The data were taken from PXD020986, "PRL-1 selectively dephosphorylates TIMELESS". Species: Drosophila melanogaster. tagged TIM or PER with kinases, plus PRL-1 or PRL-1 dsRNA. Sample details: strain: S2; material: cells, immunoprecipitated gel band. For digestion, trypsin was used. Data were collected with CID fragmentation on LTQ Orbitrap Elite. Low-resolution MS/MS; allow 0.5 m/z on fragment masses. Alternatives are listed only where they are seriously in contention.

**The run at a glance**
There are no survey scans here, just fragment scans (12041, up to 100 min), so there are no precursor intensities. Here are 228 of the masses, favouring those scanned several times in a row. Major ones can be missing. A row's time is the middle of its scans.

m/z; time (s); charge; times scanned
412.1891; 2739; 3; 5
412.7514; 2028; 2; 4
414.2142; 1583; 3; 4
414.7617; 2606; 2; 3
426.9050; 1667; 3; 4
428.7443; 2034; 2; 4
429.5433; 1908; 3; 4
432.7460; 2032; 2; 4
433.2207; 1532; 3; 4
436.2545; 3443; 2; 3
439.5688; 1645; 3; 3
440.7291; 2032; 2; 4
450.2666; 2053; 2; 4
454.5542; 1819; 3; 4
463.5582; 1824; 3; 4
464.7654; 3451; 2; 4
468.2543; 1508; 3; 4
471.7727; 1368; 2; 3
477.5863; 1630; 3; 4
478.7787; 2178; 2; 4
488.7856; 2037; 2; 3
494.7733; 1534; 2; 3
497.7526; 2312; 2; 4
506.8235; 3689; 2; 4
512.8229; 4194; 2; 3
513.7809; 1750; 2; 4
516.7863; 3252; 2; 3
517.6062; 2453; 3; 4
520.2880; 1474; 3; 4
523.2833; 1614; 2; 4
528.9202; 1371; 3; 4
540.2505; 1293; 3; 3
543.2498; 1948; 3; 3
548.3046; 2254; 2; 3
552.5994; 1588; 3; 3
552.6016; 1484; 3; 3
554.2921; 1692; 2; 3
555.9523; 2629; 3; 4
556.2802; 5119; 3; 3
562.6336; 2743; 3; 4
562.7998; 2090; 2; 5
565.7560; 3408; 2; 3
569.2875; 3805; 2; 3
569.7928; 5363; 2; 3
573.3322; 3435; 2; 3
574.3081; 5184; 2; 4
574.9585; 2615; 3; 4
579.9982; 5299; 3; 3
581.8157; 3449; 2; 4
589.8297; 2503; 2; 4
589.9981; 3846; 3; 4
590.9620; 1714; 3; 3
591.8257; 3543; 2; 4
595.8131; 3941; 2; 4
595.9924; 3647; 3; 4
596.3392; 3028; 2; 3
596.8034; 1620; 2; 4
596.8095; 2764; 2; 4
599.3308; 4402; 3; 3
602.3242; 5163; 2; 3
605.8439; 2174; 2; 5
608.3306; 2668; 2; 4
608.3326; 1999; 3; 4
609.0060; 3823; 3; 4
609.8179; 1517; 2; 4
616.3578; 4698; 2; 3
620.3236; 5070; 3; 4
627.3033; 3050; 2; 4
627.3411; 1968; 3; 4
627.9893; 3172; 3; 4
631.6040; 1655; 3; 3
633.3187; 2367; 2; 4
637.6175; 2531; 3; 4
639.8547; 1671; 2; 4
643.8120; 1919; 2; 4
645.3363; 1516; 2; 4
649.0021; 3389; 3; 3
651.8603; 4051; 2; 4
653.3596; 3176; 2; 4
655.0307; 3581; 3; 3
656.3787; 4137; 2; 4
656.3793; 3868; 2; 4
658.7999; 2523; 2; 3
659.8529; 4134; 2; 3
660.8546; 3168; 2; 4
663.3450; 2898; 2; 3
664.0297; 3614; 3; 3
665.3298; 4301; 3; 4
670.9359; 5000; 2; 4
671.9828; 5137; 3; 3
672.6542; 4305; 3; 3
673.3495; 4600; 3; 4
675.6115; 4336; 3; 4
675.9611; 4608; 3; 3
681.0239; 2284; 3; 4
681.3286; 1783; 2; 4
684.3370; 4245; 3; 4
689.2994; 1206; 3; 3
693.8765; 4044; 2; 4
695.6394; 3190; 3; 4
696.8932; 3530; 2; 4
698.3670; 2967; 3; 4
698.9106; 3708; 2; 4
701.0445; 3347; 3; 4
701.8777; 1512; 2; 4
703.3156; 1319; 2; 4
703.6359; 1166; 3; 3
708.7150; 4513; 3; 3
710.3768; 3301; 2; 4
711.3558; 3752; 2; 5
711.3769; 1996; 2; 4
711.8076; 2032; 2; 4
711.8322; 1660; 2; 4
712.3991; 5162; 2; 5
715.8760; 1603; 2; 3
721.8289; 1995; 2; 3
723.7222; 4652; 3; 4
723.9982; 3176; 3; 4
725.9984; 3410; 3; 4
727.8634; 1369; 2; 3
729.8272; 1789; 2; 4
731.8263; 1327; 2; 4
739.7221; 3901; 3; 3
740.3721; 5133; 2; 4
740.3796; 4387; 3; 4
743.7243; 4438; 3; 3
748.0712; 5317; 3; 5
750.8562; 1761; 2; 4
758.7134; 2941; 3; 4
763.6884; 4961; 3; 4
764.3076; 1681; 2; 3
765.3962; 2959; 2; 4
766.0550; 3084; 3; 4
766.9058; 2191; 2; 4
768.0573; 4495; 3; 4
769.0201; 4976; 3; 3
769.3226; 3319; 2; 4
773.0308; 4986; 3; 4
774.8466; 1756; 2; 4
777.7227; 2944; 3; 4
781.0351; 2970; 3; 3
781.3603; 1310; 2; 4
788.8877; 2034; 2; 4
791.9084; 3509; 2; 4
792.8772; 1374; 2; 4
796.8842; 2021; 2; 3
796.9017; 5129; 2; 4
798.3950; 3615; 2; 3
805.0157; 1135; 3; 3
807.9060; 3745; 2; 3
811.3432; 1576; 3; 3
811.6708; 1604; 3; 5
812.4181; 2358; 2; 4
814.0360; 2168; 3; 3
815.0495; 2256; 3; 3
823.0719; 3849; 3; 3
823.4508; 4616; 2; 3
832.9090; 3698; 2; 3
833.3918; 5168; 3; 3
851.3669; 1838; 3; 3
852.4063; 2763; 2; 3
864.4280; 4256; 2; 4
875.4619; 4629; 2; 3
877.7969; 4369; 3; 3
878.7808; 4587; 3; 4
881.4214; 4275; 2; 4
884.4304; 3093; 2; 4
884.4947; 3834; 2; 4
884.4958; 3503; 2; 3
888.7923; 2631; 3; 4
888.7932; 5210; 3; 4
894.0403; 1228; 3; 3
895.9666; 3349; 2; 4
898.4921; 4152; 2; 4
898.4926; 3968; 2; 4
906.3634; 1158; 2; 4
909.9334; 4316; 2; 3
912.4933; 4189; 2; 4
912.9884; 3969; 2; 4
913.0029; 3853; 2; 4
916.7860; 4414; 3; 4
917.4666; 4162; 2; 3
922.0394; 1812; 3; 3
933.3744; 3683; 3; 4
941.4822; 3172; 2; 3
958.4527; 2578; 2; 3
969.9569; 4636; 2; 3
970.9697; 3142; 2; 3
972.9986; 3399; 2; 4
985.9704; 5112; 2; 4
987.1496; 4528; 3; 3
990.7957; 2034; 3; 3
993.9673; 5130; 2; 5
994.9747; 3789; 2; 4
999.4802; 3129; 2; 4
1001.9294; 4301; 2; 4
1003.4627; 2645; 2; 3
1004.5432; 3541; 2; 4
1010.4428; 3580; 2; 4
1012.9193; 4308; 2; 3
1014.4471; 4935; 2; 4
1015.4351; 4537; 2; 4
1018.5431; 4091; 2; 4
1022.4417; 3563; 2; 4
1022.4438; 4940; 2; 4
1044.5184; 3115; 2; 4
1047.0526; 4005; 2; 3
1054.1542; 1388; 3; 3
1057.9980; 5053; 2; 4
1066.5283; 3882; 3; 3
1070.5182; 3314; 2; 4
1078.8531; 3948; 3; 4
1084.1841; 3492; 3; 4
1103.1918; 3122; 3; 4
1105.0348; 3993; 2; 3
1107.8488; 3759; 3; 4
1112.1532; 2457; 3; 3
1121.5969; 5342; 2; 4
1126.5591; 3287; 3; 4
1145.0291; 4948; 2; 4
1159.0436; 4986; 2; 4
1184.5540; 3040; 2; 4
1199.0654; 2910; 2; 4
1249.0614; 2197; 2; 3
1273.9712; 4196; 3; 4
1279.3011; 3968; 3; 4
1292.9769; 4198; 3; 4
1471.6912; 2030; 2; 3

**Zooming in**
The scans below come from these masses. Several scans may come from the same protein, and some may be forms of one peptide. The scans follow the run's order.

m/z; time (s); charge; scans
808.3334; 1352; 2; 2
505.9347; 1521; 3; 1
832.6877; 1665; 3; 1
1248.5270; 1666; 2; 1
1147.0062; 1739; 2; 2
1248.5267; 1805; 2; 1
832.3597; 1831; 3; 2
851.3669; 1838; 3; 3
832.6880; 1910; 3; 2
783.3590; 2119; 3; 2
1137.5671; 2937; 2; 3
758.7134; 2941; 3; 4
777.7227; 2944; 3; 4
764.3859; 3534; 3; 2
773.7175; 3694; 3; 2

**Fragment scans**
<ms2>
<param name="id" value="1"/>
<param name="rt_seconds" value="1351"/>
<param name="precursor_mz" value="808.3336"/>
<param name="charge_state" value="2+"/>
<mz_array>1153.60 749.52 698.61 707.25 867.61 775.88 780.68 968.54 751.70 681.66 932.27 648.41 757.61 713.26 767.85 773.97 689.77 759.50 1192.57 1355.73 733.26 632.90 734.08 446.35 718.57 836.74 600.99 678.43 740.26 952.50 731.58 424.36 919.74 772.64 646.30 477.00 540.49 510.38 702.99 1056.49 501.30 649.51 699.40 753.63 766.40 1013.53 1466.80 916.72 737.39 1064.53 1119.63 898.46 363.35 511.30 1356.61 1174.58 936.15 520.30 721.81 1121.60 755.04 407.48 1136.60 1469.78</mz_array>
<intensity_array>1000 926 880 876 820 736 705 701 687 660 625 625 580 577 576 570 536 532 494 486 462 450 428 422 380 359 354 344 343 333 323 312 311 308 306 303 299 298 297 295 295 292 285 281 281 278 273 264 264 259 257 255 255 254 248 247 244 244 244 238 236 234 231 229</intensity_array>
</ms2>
Peak assignments: y3 (424.36) | y7 (753.63) | y9 (867.61) | y10 (968.54) | y12 (1153.60) | b5 (520.30) | b6 (648.41) | b7 (749.52) | b12 (1121.60) | b13 (1192.57) | b14 (1355.73) | y12-NH3 (1136.60) | b13-H2O (1174.58) | b15-NH3 (1466.80) | b6 iso1 (649.51) | b14 iso1 (1356.61)
Call: SDPYGQTGGSGNAYQN
ID confidence: 99%

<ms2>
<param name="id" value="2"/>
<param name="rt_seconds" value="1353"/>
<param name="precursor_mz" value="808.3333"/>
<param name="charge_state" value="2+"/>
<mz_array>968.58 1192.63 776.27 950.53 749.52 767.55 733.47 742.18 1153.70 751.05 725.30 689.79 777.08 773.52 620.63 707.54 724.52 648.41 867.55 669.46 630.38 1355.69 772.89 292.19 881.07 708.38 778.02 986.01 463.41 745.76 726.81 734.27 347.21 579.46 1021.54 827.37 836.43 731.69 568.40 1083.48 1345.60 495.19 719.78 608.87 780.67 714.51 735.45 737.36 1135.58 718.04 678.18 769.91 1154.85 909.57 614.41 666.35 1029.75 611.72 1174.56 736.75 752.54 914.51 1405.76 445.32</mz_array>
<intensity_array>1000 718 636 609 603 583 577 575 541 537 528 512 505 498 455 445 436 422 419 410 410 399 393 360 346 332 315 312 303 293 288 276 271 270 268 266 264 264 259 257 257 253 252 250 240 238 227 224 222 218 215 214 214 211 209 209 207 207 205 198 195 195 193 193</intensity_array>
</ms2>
The same precursor as scan 1 and at about the same time. The peaks in common include scan 1's b6, b7, b13, b14, y9, y10 and y12.
Peak assignments: y6 (666.35) | y9 (867.55) | y10 (968.58) | y12 (1153.70) | b4 (463.41) | b6 (648.41) | b7 (749.52) | b10 (950.53) | b13 (1192.63) | b14 (1355.69) | y12-H2O (1135.58) | b4-H2O (445.32) | b6-H2O (630.38) | b13-H2O (1174.56) | y12 iso1 (1154.85)
Call: SDPYGQTGGSGNAYQN
ID confidence: 99%

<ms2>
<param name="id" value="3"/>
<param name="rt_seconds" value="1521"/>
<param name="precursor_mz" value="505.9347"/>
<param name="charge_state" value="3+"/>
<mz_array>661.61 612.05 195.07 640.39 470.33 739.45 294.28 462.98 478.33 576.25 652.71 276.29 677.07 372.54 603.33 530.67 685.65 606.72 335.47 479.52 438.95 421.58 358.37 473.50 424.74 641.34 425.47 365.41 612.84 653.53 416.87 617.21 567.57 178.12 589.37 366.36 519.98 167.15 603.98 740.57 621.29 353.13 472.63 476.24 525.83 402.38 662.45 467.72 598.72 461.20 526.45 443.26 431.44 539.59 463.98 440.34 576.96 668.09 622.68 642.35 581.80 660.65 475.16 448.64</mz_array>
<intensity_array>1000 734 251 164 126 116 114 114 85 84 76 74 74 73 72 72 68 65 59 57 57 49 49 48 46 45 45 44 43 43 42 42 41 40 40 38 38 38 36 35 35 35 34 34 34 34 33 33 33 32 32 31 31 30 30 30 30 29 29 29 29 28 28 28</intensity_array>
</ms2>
Peak assignments: y4 (526.45) | y5 (640.39) | y6 (739.45) | y7(2+) (462.98) | y9(2+) (576.25) | y10(2+) (612.05) | y11(2+) (661.61) | b2 (195.07) | b3 (294.28) | b4 (365.41) | b5 (478.33) | y5 iso1 (641.34) | y6 iso1 (740.57)
Call: GHVALNK(cam)VNSYEK
ID confidence: 90%

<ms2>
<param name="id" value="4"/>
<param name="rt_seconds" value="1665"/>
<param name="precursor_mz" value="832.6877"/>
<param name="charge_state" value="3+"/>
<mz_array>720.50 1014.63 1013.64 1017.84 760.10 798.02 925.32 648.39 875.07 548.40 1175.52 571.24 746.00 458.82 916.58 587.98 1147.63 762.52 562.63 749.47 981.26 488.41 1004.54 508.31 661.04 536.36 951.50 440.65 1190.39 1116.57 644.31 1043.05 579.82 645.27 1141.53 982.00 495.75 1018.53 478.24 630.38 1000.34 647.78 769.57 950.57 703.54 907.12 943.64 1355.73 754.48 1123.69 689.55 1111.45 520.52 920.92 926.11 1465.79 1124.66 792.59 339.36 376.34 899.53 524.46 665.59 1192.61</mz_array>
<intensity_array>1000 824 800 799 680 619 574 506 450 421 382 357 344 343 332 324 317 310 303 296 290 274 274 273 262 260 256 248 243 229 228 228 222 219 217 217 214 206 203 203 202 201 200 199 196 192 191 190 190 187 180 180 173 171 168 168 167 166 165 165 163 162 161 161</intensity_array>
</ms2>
Compared with scan 1, the neutral mass is about 880.39 Da heavier. The peaks in common include scan 1's b5, b6, b7, b13 and b14.
Peak assignments: y6 (536.36) | y7 (665.59) | y9 (899.53) | y10 (1013.64) | y11 (1141.53) | y19(2+) (925.32) | y21(2+) (1017.84) | y23(2+) (1147.63) | b5 (520.52) | b6 (648.39) | b7 (749.47) | b10 (950.57) | b13 (1192.61) | b14 (1355.73) | b18(2+) (916.58) | b19(2+) (981.26) | b24(2+) (1175.52) | b6-H2O (630.38) | b13-H2O(2+) (587.98)
Call: SDPYGQTGGSGNAYQNAYQ(deam)SSGASK
ID confidence: 85%
Runners-up: SDPYGQTGGSGNAYQN(deam)AYQSSGASK (10%)
The site of the modification is ambiguous.

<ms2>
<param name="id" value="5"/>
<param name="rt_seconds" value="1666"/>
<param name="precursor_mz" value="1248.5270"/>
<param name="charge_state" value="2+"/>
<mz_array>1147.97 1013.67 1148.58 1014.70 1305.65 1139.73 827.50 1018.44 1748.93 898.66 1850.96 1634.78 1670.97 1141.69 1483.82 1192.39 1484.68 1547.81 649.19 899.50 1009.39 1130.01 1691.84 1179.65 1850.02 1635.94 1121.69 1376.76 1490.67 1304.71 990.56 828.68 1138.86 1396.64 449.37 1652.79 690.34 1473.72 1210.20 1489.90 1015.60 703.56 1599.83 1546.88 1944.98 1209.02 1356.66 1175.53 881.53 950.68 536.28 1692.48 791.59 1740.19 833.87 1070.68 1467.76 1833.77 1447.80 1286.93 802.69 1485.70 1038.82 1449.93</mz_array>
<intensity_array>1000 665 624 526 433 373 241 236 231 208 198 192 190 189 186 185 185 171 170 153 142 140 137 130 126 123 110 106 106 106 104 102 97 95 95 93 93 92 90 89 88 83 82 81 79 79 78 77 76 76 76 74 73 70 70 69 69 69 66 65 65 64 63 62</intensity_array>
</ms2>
Same neutral mass as scan 4, at another charge and at about the same time. A modification may sit on another residue here, which would move the fragments between the two sites. The peaks in common include scan 4's b10, y6, y10, y11 and y23(2+).
Peak assignments: y5 (449.37) | y6 (536.28) | y8 (827.50) | y9 (898.66) | y10 (1013.67) | y11 (1141.69) | y12 (1304.71) | y14 (1489.90) | y15 (1546.88) | y23(2+) (1147.97) | b10 (950.68) | b12 (1121.69) | b15 (1483.82) | y9-NH3 (881.53) | y12-H2O (1286.93) | y23-H2O(2+) (1138.86) | b11-NH3 (990.56) | b13-NH3 (1175.53) | b17-NH3 (1652.79) | y8 iso1 (828.68) | y9 iso1 (899.50) | y10 iso1 (1014.70) | b15 iso1 (1484.68)
Call: SDPYGQTGGSGNAYQN(deam)AYQSSGASK
ID confidence: 70%
Runners-up: SDPYGQTGGSGNAYQ(deam)NAYQSSGASK (10%)
The site of the modification is ambiguous.

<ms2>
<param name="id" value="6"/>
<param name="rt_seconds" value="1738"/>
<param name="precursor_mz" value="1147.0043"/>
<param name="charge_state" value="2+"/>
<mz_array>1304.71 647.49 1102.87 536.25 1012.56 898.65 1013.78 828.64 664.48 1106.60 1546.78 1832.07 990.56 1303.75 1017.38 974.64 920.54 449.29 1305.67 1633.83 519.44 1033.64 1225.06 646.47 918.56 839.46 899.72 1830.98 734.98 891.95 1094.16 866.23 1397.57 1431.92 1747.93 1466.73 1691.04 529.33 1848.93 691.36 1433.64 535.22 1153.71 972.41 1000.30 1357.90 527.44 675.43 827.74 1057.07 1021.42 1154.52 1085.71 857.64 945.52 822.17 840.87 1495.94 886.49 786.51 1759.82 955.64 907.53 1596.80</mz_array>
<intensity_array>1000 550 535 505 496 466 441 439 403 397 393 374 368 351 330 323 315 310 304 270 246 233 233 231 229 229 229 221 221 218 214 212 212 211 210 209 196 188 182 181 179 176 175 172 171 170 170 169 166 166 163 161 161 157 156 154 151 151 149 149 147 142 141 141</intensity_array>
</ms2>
Peak assignments: y5 (449.29) | y6 (536.25) | y7 (664.48) | y9 (898.65) | y10 (1012.56) | y12 (1303.75) | y21(2+) (1017.38) | b11 (990.56) | b12 (1153.71) | b15 (1466.73) | y7-H2O (646.47) | y19-NH3 (1830.98) | b5-H2O (529.33) | a5 or y6-NH3 (519.44) | y9 iso1 (899.72) | b12 iso1 (1154.52)
Call: PYGQTGGSGNAYQNAYQSSGASK
ID confidence: 90%

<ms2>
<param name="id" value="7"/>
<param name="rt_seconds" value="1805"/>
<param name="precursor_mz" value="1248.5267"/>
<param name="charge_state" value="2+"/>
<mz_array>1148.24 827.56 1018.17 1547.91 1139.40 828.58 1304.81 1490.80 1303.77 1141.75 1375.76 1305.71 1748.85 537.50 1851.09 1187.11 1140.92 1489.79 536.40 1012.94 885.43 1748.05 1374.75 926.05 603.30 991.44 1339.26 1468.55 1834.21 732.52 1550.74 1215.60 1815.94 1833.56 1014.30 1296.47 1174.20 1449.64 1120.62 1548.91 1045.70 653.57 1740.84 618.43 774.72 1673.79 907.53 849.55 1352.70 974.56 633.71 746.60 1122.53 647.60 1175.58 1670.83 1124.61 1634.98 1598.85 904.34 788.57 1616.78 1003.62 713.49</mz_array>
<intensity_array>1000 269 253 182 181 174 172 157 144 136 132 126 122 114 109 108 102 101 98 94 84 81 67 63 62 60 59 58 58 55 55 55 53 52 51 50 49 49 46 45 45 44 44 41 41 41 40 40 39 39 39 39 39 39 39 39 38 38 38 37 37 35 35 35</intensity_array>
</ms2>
Peak assignments: y6 (536.40) | y8 (827.56) | y12 (1303.77) | y13 (1374.75) | y14 (1489.79) | y18 (1748.05) | b12 (1122.53) | b16 (1598.85) | y16-NH3 (1616.78) | y17-NH3 (1673.79) | b7-NH3 (732.52) | b8-H2O (788.57) | b13-H2O (1175.58) | b18-NH3 (1815.94) | y8 iso1 (828.58)
Call: SDPYGQTGGSGN(deam)AYQNAYQSSGASK
ID confidence: 55%
Runners-up: SDPYGQTGGSGNAYQN(deam)AYQSSGASK (15%); SDPYGQTGGSGNAYQ(deam)NAYQSSGASK (15%)
The site of the modification is ambiguous.

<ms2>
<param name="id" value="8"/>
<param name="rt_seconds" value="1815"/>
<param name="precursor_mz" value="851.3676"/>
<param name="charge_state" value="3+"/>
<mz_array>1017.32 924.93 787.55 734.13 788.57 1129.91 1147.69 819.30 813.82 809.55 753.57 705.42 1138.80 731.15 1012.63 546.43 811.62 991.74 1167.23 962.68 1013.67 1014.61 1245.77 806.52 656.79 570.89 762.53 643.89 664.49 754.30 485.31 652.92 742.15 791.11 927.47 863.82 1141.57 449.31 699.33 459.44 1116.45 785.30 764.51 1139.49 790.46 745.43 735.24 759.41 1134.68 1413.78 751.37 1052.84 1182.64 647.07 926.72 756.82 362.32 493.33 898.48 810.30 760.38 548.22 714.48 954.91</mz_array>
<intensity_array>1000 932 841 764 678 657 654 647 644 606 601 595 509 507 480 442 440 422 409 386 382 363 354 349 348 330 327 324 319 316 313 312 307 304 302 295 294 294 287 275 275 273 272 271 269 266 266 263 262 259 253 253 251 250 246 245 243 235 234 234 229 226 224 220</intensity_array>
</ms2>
Peak assignments: y4 (362.32) | y5 (449.31) | y7 (664.49) | y9 (898.48) | y10 (1012.63) | y11(2+) (570.89) | y21(2+) (1017.32) | b6 (705.42) | b7 (806.52) | b17(2+) (863.82) | b20(2+) (1052.84) | y15-H2O(2+) (764.51) | y10 iso1 (1013.67)
Call: (cam)-SDPYGQTGGSGNAYQNAYQSSGASK
ID confidence: 40%

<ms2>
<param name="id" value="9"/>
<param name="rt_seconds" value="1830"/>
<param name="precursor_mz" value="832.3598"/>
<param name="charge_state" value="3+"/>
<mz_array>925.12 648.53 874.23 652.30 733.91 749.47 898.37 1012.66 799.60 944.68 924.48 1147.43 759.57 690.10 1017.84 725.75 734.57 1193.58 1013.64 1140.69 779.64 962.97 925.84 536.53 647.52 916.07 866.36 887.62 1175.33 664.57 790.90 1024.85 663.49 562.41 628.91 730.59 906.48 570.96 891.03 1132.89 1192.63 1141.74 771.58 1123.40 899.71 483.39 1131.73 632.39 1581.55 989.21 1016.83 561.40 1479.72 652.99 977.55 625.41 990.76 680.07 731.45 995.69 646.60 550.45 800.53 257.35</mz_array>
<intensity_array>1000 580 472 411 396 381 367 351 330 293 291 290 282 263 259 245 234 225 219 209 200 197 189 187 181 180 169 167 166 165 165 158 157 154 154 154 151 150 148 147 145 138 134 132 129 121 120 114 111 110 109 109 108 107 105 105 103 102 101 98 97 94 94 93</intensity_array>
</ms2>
Compared with scan 4, the neutral mass is about 0.98 Da lighter. The peaks in common include scan 4's b6, b7, b13, b24(2+), y6 and y23(2+).
Peak assignments: y6 (536.53) | y7 (664.57) | y9 (898.37) | y10 (1012.66) | y11 (1140.69) | y11(2+) (570.96) | y12(2+) (652.30) | y18(2+) (874.23) | y19(2+) (924.48) | y23(2+) (1147.43) | b6 (648.53) | b7 (749.47) | b12(2+) (561.40) | b13 (1192.63) | b16(2+) (799.60) | b23(2+) (1131.73) | b24(2+) (1175.33) | y7-NH3 (647.52) | y10-NH3 (995.69) | y10 iso1 (1013.64) | y11 iso1 (1141.74)
Call: SDPYGQTGGSGNAYQNAYQSSGASK
ID confidence: 90%

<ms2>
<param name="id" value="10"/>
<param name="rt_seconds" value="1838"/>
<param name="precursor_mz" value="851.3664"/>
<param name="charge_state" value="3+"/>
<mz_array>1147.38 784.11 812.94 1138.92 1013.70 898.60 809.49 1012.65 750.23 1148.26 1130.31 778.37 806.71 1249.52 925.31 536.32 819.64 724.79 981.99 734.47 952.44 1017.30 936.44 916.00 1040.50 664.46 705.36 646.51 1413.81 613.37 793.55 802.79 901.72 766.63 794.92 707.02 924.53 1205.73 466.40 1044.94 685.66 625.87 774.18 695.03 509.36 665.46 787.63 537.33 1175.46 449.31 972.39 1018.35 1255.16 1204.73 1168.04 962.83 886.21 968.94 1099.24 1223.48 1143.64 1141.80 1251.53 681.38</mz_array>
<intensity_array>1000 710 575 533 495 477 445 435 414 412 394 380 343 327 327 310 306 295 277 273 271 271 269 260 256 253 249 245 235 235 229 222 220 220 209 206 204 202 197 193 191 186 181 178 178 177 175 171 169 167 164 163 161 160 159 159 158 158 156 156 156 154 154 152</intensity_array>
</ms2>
Peak assignments: y5 (449.31) | y6 (536.32) | y7 (664.46) | y9 (898.60) | y10 (1012.65) | y19(2+) (924.53) | y21(2+) (1017.30) | y23(2+) (1147.38) | y24(2+) (1204.73) | b6 (705.36) | b7 (806.71) | b13 (1249.52) | b14(2+) (707.02) | y7-H2O (646.51)
Call: (cam)-SDPYGQTGGSGNAYQNAYQSSGASK
ID confidence: 30%
Runners-up: SD(cam)PYGQTGGSGNAYQNAYQSSGASK (10%)
The site of the modification is ambiguous.

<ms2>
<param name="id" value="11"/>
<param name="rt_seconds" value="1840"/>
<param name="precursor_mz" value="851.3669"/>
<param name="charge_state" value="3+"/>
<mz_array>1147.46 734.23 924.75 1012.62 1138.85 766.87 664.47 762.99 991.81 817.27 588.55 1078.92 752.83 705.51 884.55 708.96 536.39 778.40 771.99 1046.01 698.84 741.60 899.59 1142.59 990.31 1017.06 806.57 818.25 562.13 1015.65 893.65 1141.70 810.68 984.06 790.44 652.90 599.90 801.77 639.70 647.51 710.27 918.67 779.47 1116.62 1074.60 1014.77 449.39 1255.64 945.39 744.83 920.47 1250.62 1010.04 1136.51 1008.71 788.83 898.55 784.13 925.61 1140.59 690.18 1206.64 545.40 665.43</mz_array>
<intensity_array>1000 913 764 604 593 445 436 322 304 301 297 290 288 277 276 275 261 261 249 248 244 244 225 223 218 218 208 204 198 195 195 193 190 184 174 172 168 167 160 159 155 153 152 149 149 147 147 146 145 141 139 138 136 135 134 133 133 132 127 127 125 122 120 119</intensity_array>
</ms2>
Peak assignments: y5 (449.39) | y6 (536.39) | y7 (664.47) | y9 (898.55) | y10 (1012.62) | y11 (1140.59) | y16(2+) (817.27) | y19(2+) (924.75) | y21(2+) (1017.06) | y23(2+) (1147.46) | b6 (705.51) | b7 (806.57) | b9 (920.47) | y7 iso1 (665.43)
Call: (cam)-SDPYGQTGGSGNAYQNAYQSSGASK
ID confidence: 40%
Runners-up: SD(cam)PYGQTGGSGNAYQNAYQSSGASK (30%)
The site of the modification is ambiguous.

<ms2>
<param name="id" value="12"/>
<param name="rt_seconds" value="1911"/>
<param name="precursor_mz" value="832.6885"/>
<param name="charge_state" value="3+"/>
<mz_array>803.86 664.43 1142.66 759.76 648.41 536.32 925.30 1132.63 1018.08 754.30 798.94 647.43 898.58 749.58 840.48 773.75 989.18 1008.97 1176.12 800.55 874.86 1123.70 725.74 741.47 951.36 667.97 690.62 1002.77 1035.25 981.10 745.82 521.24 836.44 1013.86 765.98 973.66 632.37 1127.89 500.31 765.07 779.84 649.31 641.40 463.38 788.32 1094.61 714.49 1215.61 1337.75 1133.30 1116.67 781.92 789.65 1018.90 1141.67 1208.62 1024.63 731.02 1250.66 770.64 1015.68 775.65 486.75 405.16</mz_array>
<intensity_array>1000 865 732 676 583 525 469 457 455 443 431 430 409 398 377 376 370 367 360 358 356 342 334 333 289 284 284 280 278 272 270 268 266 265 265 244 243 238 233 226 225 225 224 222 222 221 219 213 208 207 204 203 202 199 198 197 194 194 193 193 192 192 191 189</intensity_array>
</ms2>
Same precursor as scan 4, but 4 min later. A modification may sit on another residue here, which would move the fragments between the two sites. The peaks in common include that scan's b6, b19(2+), y6, y11 and y19(2+).
Peak assignments: y6 (536.32) | y7 (664.43) | y9 (898.58) | y11 (1141.67) | y14(2+) (745.82) | y15(2+) (773.75) | y18(2+) (874.86) | y19(2+) (925.30) | y20(2+) (989.18) | b4 (463.38) | b6 (648.41) | b19(2+) (981.10) | b20(2+) (1024.63) | y15-H2O(2+) (765.07) | b20-H2O(2+) (1015.68) | b6 iso1 (649.31)
Call: SDPYGQTGGSGNAYQN(deam)AYQSSGASK
ID confidence: 75%
Runners-up: SDPYGQTGGSGNAYQ(deam)NAYQSSGASK (5%)
The site of the modification is ambiguous.

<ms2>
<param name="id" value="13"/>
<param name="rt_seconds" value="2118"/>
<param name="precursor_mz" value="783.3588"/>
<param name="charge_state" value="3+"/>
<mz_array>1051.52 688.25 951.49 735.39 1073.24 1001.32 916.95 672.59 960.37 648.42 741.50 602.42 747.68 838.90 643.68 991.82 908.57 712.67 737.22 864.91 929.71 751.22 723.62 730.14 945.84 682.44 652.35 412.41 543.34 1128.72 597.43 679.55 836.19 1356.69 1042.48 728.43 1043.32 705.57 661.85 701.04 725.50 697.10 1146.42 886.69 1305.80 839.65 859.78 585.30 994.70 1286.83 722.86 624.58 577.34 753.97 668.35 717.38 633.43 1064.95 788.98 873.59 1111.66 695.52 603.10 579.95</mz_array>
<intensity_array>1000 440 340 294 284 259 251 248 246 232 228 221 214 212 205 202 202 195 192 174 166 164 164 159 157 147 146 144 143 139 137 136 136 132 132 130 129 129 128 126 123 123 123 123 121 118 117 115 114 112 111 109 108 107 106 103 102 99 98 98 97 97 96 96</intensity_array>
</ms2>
Peak assignments: y5 (585.30) | y9 (1001.32) | y13(2+) (652.35) | y14(2+) (688.25) | y17(2+) (859.78) | b12(2+) (602.42) | b17(2+) (838.90) | b21(2+) (1073.24) | b18-H2O(2+) (873.59)
Call: TQTVSNQSQAGTGSDLTSSMYGK
ID confidence: 90%

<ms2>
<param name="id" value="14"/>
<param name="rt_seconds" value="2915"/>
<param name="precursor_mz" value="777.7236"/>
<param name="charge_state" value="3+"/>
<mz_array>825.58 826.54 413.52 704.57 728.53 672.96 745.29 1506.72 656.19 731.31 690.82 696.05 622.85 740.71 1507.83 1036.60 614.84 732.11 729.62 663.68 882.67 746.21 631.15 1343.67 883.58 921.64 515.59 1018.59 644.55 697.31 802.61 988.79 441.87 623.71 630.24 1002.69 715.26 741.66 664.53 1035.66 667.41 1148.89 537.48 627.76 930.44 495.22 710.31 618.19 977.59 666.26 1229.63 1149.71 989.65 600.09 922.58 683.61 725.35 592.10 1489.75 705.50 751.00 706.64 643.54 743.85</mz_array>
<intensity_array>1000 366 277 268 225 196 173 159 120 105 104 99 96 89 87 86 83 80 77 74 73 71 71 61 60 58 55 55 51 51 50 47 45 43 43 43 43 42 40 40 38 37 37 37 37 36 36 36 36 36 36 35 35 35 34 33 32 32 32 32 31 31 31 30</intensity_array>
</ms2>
Peak assignments: y8 (728.53) | y9 (825.58) | y9(2+) (413.52) | b10 (1229.63) | b11 (1343.67) | b12 (1506.72) | b13(2+) (802.61) | b12-H2O(2+) or b12-NH3(2+) (745.29) | y8 iso1 (729.62) | y9 iso1 (826.54) | b12 iso1 (1507.83)
Call: (cam)-VPHVQGYYDLNYPPASLGAGR
ID confidence: 20%
Runners-up: VPH(cam)VQGYYDLNYPPASLGAGR (15%)
The site of the modification is ambiguous.

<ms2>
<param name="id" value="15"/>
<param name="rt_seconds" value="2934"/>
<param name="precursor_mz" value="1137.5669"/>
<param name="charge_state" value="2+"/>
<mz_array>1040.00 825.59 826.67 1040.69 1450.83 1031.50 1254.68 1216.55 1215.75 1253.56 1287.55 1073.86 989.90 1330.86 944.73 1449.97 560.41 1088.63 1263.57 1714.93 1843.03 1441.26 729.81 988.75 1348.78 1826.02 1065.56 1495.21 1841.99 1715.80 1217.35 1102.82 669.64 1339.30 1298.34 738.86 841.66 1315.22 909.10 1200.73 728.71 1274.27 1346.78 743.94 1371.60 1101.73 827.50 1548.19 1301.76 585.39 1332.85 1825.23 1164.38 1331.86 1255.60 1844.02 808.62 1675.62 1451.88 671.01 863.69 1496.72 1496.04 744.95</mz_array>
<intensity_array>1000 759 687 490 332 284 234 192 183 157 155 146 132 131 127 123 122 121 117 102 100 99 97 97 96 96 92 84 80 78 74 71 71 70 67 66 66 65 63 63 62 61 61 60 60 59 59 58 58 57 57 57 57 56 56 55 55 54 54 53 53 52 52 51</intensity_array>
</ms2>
Peak assignments: y6 (560.41) | y8 (728.71) | y9 (825.59) | y10 (988.75) | y11 (1102.82) | y12 (1215.75) | y13 (1330.86) | y17 (1841.99) | y19(2+) (1040.00) | b8 (944.73) | b12 (1449.97) | b15 (1714.93) | y9-NH3 (808.62) | y13 iso1 (1331.86) | b15 iso1 (1715.80) | y17 iso1 (1843.03)
Call: VPHVQGYYDLNYPPASLGAGR
ID confidence: 90%

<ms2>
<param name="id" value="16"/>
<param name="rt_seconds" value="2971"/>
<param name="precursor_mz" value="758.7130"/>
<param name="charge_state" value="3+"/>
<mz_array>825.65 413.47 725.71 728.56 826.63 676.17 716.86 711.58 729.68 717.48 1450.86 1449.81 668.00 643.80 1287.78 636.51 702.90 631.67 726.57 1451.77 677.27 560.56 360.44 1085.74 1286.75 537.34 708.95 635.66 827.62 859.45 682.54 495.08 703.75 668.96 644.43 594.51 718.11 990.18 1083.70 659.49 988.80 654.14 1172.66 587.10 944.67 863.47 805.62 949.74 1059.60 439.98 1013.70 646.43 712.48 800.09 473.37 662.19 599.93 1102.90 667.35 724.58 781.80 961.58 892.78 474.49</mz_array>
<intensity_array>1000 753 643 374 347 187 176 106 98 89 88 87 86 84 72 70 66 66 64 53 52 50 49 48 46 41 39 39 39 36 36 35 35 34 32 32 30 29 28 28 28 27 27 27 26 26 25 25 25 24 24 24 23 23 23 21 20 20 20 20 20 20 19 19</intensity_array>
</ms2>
Same neutral mass as scan 15, in a different charge state. Shared peaks include scan 15's b8, b12, y6, y8, y9 and y10.
Peak assignments: y4 (360.44) | y5 (473.37) | y6 (560.56) | y7 (631.67) | y8 (728.56) | y9 (825.65) | y9(2+) (413.47) | y10 (988.80) | y10(2+) (495.08) | b8 (944.67) | b9 (1059.60) | b10 (1172.66) | b10(2+) (587.10) | b11 (1286.75) | b11(2+) (643.80) | b12 (1449.81) | b12(2+) (725.71) | y8-NH3 (711.58) | y11-NH3 (1085.74) | y8-NH3 iso1 (712.48) | y8 iso1 (729.68) | y9 iso1 (826.63) | b12 iso1 (1450.86)
Call: VPHVQGYYDLNYPPASLGAGR
ID confidence: 99%

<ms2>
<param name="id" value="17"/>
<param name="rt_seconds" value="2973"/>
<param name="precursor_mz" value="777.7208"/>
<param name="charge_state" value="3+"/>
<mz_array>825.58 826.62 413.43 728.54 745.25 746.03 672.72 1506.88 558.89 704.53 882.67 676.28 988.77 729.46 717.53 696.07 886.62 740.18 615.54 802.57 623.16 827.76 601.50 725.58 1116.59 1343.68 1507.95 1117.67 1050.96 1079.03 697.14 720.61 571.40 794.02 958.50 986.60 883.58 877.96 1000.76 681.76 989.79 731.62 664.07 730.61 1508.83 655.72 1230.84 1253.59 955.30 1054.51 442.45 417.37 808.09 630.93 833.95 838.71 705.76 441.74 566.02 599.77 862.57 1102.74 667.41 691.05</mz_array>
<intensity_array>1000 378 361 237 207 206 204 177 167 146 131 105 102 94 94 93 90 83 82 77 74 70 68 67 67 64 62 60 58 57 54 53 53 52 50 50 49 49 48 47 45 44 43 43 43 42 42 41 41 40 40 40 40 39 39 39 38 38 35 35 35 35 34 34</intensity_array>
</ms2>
Peak assignments: y8 (728.54) | y9 (825.58) | y9(2+) (413.43) | y10 (988.77) | y11 (1102.74) | b9 (1116.59) | b9(2+) (558.89) | b10(2+) (615.54) | b11 (1343.68) | b11(2+) (672.72) | b12 (1506.88) | b13(2+) (802.57) | b15(2+) (886.62) | b17(2+) (986.60) | b5-NH3 (601.50) | b12-H2O(2+) (745.25) | y8 iso1 (729.46) | y9 iso1 (826.62) | y10 iso1 (989.79) | b12 iso1 (1507.95)
Call: (cam)-VPHVQGYYDLNYPPASLGAGR
ID confidence: 30%
Runners-up: VPH(cam)VQGYYDLNYPPASLGAGR (30%); VPHVQGYYD(cam)LNYPPASLGAGR (10%)
The site of the modification is ambiguous.

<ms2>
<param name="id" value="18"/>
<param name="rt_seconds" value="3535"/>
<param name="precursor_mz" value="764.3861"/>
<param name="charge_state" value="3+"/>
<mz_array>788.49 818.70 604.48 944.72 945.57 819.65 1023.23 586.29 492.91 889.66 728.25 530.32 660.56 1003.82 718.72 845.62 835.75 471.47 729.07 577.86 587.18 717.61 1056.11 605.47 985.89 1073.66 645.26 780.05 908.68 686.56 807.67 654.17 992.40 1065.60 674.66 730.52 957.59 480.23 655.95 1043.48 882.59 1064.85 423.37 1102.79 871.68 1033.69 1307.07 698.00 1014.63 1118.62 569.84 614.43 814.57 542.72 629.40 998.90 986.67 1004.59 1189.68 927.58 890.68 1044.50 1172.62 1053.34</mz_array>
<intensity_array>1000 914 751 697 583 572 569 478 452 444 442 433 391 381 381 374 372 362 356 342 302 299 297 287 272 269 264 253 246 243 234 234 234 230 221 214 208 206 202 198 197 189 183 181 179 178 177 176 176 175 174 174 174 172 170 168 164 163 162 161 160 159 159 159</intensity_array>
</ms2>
Peak assignments: y5 (604.48) | y6 (717.61) | y7 (818.70) | y8 (889.66) | y9 (1003.82) | y13(2+) (674.66) | b6 (660.56) | b8 (845.62) | b11 (1118.62) | b12 (1189.68) | b13(2+) (645.26) | b9-NH3 (927.58) | b10-NH3 (1014.63) | b17-H2O(2+) (835.75) | y8-H2O or y17-H2O(2+) (871.68) | b9 or y18(2+) (944.72) | y10 or y21(2+) (1102.79) | y5 iso1 (605.47) | y7 iso1 (819.65) | y8 iso1 (890.68)
Call: STSQQQQGVSSAVNATIDQLTK
ID confidence: 99%

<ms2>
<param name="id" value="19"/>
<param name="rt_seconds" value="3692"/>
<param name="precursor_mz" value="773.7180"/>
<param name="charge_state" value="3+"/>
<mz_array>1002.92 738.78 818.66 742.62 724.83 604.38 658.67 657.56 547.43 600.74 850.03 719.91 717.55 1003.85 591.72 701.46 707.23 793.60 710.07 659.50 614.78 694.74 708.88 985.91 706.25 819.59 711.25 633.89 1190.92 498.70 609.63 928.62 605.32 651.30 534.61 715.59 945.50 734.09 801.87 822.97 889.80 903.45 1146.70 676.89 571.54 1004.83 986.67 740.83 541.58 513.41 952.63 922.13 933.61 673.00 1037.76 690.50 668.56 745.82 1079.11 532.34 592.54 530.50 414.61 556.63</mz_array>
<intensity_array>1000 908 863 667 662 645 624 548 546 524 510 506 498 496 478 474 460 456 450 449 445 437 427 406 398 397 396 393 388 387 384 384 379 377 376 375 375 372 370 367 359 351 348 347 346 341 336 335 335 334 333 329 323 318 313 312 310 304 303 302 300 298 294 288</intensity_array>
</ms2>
Peak assignments: none
Call: none found

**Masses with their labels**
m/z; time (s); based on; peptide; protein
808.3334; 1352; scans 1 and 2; SDPYGQTGGSGNAYQN; lig
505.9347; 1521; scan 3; GHVALNK(cam)VNSYEK; lig
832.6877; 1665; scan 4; SDPYGQTGGSGNAYQNAYQ(deam)SSGASK (site uncertain); lig
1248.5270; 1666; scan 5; SDPYGQTGGSGNAYQN(deam)AYQSSGASK (uncertain); lig, if the peptide is right
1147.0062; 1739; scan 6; PYGQTGGSGNAYQNAYQSSGASK; lig
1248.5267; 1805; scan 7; SDPYGQTGGSGN(deam)AYQNAYQSSGASK (site uncertain); lig
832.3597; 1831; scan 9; SDPYGQTGGSGNAYQNAYQSSGASK; lig
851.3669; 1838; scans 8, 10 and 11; (cam)-SDPYGQTGGSGNAYQNAYQSSGASK (only a guess); lig, if the peptide is right
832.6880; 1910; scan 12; SDPYGQTGGSGNAYQN(deam)AYQSSGASK (site uncertain); lig
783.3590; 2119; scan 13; TQTVSNQSQAGTGSDLTSSMYGK; lig
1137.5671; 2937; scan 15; VPHVQGYYDLNYPPASLGAGR; lig
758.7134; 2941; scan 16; VPHVQGYYDLNYPPASLGAGR; lig
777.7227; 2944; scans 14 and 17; (cam)-VPHVQGYYDLNYPPASLGAGR (only a guess); lig, if the peptide is right
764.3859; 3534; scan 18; STSQQQQGVSSAVNATIDQLTK; lig
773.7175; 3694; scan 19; no label; -

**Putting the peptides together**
- Scans 1, 2, 3, 4, 6, 7, 9, 12, 13, 15, 16 and 18: 7 peptides of Protein lingerer (lig, Q86S05). These scans cover residues 672-718, 1075-1095 and 1217-1252 of its 1375 residues. Scans 5, 8, 10, 11, 14 and 17 may belong here too.